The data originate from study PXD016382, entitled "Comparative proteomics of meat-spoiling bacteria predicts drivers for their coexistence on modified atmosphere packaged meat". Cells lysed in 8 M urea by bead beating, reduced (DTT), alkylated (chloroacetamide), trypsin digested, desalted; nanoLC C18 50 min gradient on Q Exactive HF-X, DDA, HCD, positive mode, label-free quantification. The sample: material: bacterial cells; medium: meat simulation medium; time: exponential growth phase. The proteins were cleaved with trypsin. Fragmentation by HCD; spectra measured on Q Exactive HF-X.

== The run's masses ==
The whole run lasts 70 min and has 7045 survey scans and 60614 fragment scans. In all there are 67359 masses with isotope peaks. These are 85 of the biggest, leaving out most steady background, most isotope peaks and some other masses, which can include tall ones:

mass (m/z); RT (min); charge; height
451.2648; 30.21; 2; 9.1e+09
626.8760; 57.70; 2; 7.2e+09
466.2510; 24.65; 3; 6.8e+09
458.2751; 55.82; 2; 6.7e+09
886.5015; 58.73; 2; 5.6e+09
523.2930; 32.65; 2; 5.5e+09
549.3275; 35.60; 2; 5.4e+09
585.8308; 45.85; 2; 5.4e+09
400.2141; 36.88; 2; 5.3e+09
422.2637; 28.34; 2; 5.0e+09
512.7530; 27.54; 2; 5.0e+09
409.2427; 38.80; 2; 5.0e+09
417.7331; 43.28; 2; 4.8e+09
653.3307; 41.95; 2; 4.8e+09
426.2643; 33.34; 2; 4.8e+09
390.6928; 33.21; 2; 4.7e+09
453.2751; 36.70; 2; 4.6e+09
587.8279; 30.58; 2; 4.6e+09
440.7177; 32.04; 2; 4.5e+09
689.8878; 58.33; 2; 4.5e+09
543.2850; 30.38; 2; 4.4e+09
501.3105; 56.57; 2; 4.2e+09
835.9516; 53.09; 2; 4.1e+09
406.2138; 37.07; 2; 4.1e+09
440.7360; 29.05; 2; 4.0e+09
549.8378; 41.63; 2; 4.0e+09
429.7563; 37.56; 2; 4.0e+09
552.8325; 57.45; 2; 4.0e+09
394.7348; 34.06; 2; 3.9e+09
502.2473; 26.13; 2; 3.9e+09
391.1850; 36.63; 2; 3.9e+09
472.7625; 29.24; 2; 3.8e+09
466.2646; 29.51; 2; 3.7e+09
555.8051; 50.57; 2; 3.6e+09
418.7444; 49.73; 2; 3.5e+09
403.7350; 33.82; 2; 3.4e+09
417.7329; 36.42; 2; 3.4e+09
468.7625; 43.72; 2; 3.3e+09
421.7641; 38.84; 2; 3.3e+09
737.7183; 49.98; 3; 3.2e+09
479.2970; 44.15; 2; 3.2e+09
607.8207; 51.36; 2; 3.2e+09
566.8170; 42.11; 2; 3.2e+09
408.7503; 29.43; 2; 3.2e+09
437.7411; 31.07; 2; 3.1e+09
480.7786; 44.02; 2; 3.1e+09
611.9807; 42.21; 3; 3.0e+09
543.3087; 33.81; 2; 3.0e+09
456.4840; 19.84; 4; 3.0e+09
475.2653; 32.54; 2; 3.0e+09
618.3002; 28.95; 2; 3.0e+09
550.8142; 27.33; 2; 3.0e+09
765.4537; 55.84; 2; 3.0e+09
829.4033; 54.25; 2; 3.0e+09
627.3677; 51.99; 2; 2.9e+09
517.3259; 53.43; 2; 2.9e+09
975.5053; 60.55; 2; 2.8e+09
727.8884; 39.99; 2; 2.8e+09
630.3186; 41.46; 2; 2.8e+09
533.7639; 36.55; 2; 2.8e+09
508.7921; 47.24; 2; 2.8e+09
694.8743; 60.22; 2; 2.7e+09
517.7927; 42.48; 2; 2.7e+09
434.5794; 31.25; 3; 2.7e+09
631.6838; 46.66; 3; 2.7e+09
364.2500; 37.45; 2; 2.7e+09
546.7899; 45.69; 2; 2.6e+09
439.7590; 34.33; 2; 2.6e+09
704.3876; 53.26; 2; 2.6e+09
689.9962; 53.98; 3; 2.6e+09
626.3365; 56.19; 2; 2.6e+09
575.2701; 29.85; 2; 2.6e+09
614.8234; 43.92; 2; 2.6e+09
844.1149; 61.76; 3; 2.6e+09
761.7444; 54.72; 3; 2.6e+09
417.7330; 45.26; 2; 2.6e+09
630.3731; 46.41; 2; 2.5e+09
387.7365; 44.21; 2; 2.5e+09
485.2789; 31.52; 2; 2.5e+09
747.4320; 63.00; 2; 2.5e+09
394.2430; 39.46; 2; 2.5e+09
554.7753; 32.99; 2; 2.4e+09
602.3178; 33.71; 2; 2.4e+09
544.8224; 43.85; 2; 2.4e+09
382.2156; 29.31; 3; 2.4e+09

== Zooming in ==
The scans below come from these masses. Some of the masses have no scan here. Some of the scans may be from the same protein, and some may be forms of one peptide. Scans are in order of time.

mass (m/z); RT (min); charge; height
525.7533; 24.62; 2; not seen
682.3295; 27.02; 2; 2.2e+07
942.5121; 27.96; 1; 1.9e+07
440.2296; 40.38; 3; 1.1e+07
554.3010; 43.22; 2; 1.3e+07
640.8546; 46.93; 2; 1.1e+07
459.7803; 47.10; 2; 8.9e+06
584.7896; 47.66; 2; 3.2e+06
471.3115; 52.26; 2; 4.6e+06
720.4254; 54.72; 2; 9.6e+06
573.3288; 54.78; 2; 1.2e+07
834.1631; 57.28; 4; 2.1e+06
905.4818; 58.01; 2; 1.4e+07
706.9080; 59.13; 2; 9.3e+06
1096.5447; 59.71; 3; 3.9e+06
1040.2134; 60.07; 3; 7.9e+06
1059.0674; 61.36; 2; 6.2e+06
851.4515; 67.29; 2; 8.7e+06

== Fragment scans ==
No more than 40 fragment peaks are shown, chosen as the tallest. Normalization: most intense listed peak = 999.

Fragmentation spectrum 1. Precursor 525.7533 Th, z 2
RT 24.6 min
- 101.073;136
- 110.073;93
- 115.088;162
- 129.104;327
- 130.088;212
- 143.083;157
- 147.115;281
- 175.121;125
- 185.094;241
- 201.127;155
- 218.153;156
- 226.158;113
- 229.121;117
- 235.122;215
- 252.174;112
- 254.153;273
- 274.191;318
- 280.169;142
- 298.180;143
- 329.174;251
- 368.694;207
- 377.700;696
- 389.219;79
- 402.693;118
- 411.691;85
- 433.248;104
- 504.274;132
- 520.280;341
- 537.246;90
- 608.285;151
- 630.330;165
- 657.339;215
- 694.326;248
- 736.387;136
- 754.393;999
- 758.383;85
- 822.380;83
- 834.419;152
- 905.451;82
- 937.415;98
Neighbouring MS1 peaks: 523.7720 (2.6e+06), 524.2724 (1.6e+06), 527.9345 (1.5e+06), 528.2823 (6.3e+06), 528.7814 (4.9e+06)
What it could be: {"LDQGTM[+15.9949]DVR": "very strong"}
Peak identities:
ion	m/z
immonium Q	101.07
y1	175.12
a2	201.13
b2	229.12
y2	274.19
y3	389.22
y7-H2O++	402.69
y6-CH4SO	630.33
y6	694.33
y7-CH4SO	758.38
y7	822.38
y8	937.42

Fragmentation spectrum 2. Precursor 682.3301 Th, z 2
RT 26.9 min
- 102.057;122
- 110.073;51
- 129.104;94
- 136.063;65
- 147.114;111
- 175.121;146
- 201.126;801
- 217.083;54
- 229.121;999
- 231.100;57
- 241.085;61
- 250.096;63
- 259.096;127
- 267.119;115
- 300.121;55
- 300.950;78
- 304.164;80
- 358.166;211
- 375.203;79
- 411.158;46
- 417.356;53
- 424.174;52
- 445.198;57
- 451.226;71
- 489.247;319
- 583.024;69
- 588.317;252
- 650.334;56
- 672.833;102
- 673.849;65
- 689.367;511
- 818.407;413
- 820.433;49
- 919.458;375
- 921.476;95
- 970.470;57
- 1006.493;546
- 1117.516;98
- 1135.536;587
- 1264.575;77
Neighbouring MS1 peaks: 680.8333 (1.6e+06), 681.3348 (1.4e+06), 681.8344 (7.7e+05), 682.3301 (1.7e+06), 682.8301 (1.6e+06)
What it could be: {"VEESTETVNAER": "very strong"}
Peak identities:
ion	m/z
immonium E	102.06
y1	175.12
a2	201.13
internal ES	217.08
b2	229.12
internal TE	231.10
internal EE-H2O	241.09
internal EE	259.10
y2	304.16
b3	358.17
y3	375.20
b4	445.20
y8-H2O++	451.23
y4	489.25
y5	588.32
y6	689.37
y7	818.41
y8	919.46
y9	1006.49
y10-H2O	1117.52
y10	1135.54
y11	1264.58

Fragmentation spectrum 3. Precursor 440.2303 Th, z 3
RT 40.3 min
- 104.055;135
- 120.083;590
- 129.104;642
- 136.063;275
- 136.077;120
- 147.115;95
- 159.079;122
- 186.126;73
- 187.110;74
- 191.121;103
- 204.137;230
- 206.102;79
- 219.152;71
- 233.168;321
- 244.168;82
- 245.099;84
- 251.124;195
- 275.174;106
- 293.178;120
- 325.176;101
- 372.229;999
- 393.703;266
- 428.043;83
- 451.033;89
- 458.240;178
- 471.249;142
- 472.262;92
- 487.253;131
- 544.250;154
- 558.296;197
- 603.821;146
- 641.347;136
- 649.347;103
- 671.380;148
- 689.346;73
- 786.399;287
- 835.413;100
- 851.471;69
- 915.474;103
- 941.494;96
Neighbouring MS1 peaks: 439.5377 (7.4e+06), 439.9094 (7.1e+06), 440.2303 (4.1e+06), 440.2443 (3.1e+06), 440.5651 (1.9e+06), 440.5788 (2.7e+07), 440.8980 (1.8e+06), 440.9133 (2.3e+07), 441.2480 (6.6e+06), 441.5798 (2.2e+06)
What it could be: {"MFVSNVSHELR": "weak"}
Peak identities:
ion	m/z
immonium M	104.06
immonium F	120.08
a2	251.12
y8++	471.25
y5	641.35
y8	941.49

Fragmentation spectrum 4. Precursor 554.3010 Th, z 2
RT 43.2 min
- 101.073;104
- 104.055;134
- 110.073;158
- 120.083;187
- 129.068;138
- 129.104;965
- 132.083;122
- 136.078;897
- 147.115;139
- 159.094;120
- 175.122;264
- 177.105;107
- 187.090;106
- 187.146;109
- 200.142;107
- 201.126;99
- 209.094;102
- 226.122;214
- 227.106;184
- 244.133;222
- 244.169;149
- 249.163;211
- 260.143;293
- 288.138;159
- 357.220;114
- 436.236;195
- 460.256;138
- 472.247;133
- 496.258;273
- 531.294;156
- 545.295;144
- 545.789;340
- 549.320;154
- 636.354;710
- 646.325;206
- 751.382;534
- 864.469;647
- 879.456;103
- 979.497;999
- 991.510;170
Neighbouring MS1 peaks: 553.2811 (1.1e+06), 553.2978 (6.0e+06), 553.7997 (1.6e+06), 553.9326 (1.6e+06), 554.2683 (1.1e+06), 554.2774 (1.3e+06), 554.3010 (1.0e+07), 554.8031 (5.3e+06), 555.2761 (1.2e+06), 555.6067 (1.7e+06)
What it could be: {"KDLDSIFNR": "very strong"}
Peak identities:
ion	m/z
immonium F	120.08
y1	175.12
internal SI	201.13
b2-H2O	226.12
b2-NH3	227.11
b2	244.13
b3	357.22
y3	436.24
b4	472.25
precursor-H2O++	545.30
precursor-NH3++	545.79
y4	549.32
y5	636.35
y6	751.38
y7	864.47
y8	979.50

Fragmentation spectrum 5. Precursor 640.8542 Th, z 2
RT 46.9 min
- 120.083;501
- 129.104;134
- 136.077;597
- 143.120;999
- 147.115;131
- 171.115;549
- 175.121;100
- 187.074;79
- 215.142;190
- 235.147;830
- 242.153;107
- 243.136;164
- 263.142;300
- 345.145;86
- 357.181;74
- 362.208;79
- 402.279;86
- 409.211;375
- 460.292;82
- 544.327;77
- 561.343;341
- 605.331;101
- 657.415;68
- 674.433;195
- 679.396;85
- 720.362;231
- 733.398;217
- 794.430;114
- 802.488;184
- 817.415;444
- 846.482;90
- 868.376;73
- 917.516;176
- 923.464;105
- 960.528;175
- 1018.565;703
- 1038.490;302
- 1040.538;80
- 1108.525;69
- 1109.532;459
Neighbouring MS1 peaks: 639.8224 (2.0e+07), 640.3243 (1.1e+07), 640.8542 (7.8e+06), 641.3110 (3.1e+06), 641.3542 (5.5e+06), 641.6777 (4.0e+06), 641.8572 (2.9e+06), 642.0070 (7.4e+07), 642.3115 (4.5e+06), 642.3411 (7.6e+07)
What it could be: {"YVTDQITTALR": "very strong"}
Peak identities:
ion	m/z
immonium Y	136.08
y1	175.12
a2	235.15
b2	263.14
internal TDQ	345.15
y4	460.29
y5	561.34
y6	674.43
b6	720.36
y7	802.49
y8	917.52
y9	1018.57
Probably co-isolated: AVADEDFEAALK, 2+, precursor 639.82. Ions: y1 147.12, b2 171.12, b3 242.15, b4 357.18, y4 402.28, y10 1108.53

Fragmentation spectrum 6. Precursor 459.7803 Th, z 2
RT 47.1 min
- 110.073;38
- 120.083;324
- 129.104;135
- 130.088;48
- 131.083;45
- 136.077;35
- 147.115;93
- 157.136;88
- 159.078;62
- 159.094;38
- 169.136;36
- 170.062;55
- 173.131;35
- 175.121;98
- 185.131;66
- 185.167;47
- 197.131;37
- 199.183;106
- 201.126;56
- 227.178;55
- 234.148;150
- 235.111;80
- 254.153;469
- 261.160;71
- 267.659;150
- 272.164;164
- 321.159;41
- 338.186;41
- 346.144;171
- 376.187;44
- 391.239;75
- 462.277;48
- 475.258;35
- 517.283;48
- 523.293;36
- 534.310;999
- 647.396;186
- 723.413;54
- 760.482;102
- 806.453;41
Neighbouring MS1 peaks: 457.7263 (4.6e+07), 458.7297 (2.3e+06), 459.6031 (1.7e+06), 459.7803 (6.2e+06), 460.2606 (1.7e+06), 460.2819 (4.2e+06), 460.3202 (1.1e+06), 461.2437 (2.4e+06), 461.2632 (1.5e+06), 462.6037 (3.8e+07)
What it could be: {"ASLLPVYR": "very strong"}
Peak identities:
ion	m/z
a2	131.08
immonium Y	136.08
b2	159.08
internal PV-CO	169.14
internal SL-CO	173.13
y1	175.12
internal PV	197.13
internal LL-CO	199.18
internal SL	201.13
internal LL	227.18
b3-H2O	254.15
y4++	267.66
b3	272.16
y2-NH3	321.16
y2	338.19
y4-NH3	517.28
y4	534.31
y5	647.40
y6	760.48

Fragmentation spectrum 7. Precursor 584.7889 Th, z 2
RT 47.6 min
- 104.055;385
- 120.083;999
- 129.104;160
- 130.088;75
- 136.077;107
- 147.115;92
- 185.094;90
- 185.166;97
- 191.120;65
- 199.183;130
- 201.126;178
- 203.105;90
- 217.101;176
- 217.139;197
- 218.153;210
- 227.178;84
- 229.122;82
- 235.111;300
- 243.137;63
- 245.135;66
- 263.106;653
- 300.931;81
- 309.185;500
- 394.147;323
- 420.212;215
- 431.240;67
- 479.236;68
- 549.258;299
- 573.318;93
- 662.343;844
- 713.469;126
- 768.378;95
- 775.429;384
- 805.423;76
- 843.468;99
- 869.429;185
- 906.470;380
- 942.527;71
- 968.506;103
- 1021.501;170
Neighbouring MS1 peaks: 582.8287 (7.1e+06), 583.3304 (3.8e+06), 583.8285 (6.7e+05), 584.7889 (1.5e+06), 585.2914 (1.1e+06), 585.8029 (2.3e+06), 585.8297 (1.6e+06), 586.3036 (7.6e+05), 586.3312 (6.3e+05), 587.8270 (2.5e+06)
What it could be: {"FDMIIESDAK": "very strong"}
Peak identities:
ion	m/z
immonium M	104.06
immonium F	120.08
y1-H2O	129.10
y1-NH3	130.09
y1	147.12
internal II-CO	199.18
y2-NH3	201.13
internal MI-CO	217.14
y2	218.15
internal II	227.18
a2	235.11
internal IE	243.14
internal MI	245.14
b2	263.11
b3	394.15
y4	420.21
y5	549.26
y6	662.34
y7	775.43
y8	906.47
y9	1021.50

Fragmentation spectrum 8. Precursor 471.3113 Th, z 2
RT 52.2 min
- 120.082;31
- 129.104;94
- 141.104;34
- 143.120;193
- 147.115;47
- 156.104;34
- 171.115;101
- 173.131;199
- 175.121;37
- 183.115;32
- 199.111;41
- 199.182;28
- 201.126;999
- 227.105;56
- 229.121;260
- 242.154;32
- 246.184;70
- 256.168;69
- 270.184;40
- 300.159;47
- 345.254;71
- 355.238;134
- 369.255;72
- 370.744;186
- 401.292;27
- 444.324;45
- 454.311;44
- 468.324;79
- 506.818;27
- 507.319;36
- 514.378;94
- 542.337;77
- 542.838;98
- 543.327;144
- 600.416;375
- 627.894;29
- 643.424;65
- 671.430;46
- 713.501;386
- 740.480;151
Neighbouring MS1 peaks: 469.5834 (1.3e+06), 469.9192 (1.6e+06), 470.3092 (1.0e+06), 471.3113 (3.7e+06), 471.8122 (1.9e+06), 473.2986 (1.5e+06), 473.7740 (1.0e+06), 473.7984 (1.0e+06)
What it could be: {"DIIGVVVVK": "very strong"}
Peak identities:
ion	m/z
y1-H2O	129.10
internal IG-CO	143.12
y1	147.12
internal IG	171.12
a2	201.13
b2	229.12
y2	246.18
internal GVV	256.17
internal IGV	270.18
y3	345.25
internal GVVV	355.24
internal IGVV	369.26
y4	444.32
y6	600.42
y7	713.50

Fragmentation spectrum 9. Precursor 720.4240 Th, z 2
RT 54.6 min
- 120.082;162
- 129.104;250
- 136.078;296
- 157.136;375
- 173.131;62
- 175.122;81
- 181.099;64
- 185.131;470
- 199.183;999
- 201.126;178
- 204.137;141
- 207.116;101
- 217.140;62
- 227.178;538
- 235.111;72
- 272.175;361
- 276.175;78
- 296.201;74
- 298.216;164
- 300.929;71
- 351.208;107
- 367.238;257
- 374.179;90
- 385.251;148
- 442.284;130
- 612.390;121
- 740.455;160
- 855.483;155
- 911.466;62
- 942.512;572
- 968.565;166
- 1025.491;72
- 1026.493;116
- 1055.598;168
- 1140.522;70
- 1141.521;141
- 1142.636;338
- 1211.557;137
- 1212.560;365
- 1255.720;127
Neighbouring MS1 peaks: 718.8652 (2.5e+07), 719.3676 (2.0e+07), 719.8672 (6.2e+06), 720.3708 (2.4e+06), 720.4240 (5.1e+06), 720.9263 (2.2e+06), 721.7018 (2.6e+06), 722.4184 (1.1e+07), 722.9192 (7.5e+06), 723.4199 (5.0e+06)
What it could be: {"AILSISDQGLGIPR": "very strong"}
Peak identities:
ion	m/z
a2	157.14
internal LS-CO	173.13
y1	175.12
b2	185.13
internal IL-CO	199.18
internal LS	201.13
internal IL	227.18
y2	272.18
b3	298.22
b4-H2O	367.24
b4	385.25
y4	442.28
y6	612.39
y7	740.46
y8	855.48
y9	942.51
y10	1055.60
y11	1142.64
y12	1255.72

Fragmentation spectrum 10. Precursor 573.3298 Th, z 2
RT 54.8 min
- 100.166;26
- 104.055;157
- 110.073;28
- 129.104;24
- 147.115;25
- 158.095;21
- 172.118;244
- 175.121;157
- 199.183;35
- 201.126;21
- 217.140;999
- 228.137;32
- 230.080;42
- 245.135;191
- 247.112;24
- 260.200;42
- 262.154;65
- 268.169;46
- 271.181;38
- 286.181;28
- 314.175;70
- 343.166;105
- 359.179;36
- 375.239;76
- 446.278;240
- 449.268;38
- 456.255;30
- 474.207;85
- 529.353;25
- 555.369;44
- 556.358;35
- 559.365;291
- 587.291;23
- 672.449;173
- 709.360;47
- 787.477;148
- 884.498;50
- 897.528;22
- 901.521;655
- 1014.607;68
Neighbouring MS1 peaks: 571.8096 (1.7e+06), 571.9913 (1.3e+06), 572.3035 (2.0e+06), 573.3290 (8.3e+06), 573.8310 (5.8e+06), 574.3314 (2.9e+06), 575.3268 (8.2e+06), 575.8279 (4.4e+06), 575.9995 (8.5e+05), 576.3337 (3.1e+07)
What it could be: {"MINDLLALSR": "very strong"}
Peak identities:
ion	m/z
immonium M	104.06
y1-NH3	158.10
y1	175.12
internal LS	201.13
a2	217.14
internal IN	228.14
internal ND	230.08
b2	245.14
y2	262.15
y5-H2O++	271.18
internal IND	343.17
b3	359.18
y3	375.24
y4	446.28
b4	474.21
y5	559.37
b5	587.29
y6	672.45
y7	787.48
b8	884.50
y8	901.52
y9	1014.61

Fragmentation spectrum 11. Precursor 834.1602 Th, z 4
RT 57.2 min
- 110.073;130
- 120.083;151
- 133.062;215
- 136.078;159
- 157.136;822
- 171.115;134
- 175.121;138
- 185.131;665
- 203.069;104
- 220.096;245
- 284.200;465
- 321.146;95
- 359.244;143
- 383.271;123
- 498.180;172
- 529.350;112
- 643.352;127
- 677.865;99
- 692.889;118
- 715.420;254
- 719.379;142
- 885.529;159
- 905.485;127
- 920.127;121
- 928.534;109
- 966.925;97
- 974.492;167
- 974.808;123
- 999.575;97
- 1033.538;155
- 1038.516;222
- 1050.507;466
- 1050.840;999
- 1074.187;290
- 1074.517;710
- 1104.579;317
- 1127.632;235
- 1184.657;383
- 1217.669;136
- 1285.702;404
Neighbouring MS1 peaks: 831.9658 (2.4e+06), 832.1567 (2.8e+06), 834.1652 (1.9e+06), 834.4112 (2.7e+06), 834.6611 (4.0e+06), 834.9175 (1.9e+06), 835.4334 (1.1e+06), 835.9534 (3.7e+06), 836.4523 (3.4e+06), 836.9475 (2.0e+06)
What it could be: {"IAGGDYSMVNHIYGSDELGHLAQSVNELSTR": "strong"}
Peak identities:
ion	m/z
immonium H	110.07
immonium Y	136.08
a2	157.14
y1	175.12
b2	185.13
y12++	677.87
y6	719.38
y8	905.49
y9	1033.54
y19++	1038.52
y29+++	1050.51
y29+++ 13C	1050.84
y30+++	1074.19
y30+++ 13C	1074.52
y10	1104.58
y11	1217.67
Probably co-isolated: VAIVTGGGQGIGEGIALR, 2+, precursor 834.48. Ions: b2 171.12, b3 284.20, y3 359.24, b4 383.27, y5 529.35, y7 715.42, y9 885.53, y12 1127.63, y13 1184.66, y14 1285.70

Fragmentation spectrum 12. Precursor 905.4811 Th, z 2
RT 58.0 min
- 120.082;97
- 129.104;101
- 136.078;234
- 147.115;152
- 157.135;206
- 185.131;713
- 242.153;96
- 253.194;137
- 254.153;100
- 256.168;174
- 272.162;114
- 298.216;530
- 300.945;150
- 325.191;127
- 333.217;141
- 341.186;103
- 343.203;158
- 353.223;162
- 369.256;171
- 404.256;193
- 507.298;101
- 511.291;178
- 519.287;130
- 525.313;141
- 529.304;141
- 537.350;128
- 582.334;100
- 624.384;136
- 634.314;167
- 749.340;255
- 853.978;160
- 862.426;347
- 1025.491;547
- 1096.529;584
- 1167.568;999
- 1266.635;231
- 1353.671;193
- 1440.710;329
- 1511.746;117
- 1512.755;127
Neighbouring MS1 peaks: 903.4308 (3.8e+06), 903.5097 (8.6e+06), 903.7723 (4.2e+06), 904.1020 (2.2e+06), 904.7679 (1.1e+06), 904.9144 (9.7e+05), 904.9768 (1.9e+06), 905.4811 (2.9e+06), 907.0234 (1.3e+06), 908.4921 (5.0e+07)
What it could be: {"IALASSVAAYLDDDASVK as its M+1 isotope": "very strong"}
Peak identities:
ion	m/z
y1-H2O	129.10
immonium Y	136.08
y1	147.12
a2	157.14
b2	185.13
internal VAA	242.15
internal LAS-H2O	254.15
internal ALA	256.17
internal LAS	272.16
b3	298.22
y3	333.22
internal ALAS	343.20
b4	369.26
y4	404.26
y5	519.29
b6-H2O	525.31
b7-H2O	624.38
y6	634.31
y7	749.34
y8	862.43
y9	1025.49
y10	1096.53
y11	1167.57
y12	1266.64
y13	1353.67
y14	1440.71
y15	1511.75
y15 13C	1512.76

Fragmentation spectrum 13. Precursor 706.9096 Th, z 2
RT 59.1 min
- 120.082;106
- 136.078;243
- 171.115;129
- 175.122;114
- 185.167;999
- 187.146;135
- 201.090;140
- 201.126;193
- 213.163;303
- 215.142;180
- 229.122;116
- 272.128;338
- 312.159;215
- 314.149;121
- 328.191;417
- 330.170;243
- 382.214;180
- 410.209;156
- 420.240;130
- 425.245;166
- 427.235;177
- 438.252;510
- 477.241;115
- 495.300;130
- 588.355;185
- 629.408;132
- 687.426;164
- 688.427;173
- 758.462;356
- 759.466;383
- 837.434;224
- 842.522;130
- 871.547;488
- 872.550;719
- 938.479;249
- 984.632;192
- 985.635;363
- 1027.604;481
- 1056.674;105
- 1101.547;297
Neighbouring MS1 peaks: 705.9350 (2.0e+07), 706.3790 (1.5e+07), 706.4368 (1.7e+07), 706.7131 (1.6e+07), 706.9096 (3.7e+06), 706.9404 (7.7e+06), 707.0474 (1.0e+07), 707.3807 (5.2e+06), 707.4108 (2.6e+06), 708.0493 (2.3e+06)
What it could be: {"EAAIGQNVIDLLR as its M+1 isotope": "moderate"}
Peak identities:
ion	m/z
y1	175.12
b2	201.09
b3	272.13
y5	629.41
y7	842.52
y9	1027.60

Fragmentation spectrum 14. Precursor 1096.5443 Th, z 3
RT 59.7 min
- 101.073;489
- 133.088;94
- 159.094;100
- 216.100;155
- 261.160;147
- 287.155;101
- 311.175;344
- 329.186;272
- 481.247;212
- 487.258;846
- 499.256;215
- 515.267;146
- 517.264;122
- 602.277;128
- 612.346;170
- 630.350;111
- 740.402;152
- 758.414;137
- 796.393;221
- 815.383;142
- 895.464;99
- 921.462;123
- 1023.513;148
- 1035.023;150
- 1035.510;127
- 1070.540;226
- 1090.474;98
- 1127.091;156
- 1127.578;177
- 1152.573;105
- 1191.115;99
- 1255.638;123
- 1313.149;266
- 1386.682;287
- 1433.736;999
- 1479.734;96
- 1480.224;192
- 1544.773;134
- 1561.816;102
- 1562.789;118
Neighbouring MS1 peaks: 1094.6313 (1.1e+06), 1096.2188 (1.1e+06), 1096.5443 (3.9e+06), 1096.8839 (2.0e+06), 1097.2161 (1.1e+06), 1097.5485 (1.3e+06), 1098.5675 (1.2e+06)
What it could be: {"ISQWFDEQLANIVIAQNKVEENDDPENK as its M+1 isotope": "very strong"}
Peak identities:
ion	m/z
immonium Q	101.07
immonium W	159.09
internal SQ	216.10
y2	261.16
b3-H2O	311.18
b3	329.19
y4	487.26
b4	515.27
y5	602.28
y14++	815.38
y16++	921.46
y18++	1035.02
y19++	1070.54
y20++	1127.09
y21++	1191.12
y22++	1255.64
y23++	1313.15
y24++	1386.68
y25++	1479.73
y25++ 13C	1480.22
b13	1544.77

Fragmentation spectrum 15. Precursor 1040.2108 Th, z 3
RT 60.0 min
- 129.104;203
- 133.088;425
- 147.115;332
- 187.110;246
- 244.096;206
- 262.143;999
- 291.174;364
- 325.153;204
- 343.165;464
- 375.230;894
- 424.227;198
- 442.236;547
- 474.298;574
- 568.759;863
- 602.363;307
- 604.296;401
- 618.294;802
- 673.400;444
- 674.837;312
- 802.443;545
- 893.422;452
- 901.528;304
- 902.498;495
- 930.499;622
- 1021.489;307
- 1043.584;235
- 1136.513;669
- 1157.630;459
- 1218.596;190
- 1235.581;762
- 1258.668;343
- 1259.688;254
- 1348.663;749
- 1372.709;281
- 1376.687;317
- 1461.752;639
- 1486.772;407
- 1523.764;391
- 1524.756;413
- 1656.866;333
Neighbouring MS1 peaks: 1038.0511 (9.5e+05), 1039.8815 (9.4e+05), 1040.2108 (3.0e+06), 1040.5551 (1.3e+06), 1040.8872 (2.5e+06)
What it could be: {"DVDAGNHAIQDVLIGLNNTNLQEAQVIDK as its M+1 isotope": "very strong"}
Peak identities:
ion	m/z
y1-H2O	129.10
y1	147.12
a2	187.11
internal QD	244.10
y2	262.14
internal QDV	343.17
y3	375.23
internal LQEA	442.24
y4	474.30
b11++	568.76
y5	602.36
b12++	618.29
y6	673.40
b13++	674.84
y7	802.44
b9	893.42
y8	930.50
b10	1021.49
y9	1043.58
b11	1136.51
y10	1157.63
b12	1235.58
y11	1258.67
b13	1348.66
y12	1372.71
b14	1461.75
y13	1486.77
y15	1656.87

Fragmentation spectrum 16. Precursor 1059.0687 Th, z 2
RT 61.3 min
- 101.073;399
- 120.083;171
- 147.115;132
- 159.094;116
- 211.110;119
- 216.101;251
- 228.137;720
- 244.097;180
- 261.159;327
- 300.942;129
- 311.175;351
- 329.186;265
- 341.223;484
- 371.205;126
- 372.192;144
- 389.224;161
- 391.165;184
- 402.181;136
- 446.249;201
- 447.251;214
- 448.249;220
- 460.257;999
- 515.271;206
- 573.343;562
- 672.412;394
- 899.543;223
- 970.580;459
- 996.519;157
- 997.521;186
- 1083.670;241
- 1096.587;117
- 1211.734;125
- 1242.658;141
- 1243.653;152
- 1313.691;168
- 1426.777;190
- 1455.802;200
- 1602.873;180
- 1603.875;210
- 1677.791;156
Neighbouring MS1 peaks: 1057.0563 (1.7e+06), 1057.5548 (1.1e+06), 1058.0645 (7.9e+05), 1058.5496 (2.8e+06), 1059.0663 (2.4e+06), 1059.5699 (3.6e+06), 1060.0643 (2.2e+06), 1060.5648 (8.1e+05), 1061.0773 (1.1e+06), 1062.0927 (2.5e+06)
What it could be: {"ISQWFDEQLANIVIAQNK": "very strong"}
Peak identities:
ion	m/z
immonium Q	101.07
immonium F	120.08
y1	147.12
immonium W	159.09
internal SQ	216.10
internal NI	228.14
y2	261.16
b3-H2O	311.18
b3	329.19
y3-NH3	372.19
y3	389.22
internal SQW	402.18
y4	460.26
b4	515.27
y5	573.34
y6	672.41
y8	899.54
y9	970.58
y10	1083.67
y11	1211.73
y13	1455.80
y14	1602.87
y14 13C	1603.88

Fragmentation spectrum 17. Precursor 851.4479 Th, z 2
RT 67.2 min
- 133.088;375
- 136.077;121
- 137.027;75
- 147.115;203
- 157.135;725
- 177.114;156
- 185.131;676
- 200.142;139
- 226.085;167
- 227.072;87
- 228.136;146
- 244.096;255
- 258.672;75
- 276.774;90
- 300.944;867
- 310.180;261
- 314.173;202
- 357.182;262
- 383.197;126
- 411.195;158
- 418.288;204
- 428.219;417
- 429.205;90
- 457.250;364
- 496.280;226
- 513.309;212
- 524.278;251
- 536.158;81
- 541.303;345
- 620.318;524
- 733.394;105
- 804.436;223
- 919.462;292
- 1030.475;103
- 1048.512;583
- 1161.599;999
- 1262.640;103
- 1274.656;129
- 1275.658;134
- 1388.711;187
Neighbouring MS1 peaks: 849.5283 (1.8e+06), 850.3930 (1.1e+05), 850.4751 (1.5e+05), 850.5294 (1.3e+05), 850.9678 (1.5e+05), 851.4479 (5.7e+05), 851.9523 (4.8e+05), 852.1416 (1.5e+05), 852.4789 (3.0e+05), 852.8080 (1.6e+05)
What it could be: {"ALENILEDAIYFYK": "very strong"}
Peak identities:
ion	m/z
immonium Y	136.08
y1	147.12
a2	157.14
b2	185.13
internal NI-CO	200.14
internal EN-H2O	226.09
internal NI	228.14
internal EN	244.10
y2	310.18
b3	314.17
internal LEN	357.18
b4-NH3	411.20
b4	428.22
internal LEDA	429.21
y3	457.25
a5	513.31
b5-NH3	524.28
b5	541.30
y4	620.32
y5	733.39
y6	804.44
y7	919.46
y8	1048.51
y9	1161.60
y11	1388.71

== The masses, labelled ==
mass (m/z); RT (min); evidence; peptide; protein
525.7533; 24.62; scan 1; LDQGTM[+15.9949]DVR; walK
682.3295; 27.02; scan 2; VEESTETVNAER; walK
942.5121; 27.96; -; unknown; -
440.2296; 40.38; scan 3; MFVSNVSHELR (uncertain); walK, if the peptide is right
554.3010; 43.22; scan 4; KDLDSIFNR; walK
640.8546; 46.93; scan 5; YVTDQITTALR; walK
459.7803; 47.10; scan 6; ASLLPVYR; walK
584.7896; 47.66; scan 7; FDMIIESDAK; walK
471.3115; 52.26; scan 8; DIIGVVVVK; walK
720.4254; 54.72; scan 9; AILSISDQGLGIPR; walK
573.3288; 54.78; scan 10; MINDLLALSR; walK
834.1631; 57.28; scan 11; IAGGDYSMVNHIYGSDELGHLAQSVNELSTR; walK
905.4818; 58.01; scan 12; IALASSVAAYLDDDASVK as its M+1 isotope; Uncharacterized protein (A0A9Q3SXB8)
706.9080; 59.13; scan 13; EAAIGQNVIDLLR as its M+1 isotope (uncertain); walK, if the peptide is right
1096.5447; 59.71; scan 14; ISQWFDEQLANIVIAQNKVEENDDPENK as its M+1 isotope; Uncharacterized protein (A0A9Q3SXB8)
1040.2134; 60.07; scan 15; DVDAGNHAIQDVLIGLNNTNLQEAQVIDK as its M+1 isotope; walK
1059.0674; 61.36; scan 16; ISQWFDEQLANIVIAQNK; Uncharacterized protein (A0A9Q3SXB8)
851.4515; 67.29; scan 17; ALENILEDAIYFYK; Uncharacterized protein (A0A9Q3SXB8)

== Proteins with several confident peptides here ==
- Scans 1, 2, 4, 5, 6, 7, 8, 9, 10, 11 and 15: 11 peptides of histidine kinase (walK, A0A9Q3XUI6). These scans cover residues 55-65, 68-96, 160-176, 221-263, 431-449, 466-475 and 536-558 of its 623 residues. Scans 3 and 13 may belong here too.
- Scans 12, 14, 16 and 17: 4 peptides of Uncharacterized protein (KIJ12_01340, A0A9Q3SXB8). These scans cover residues 8-21, 114-131 and 134-161 of its 165 residues.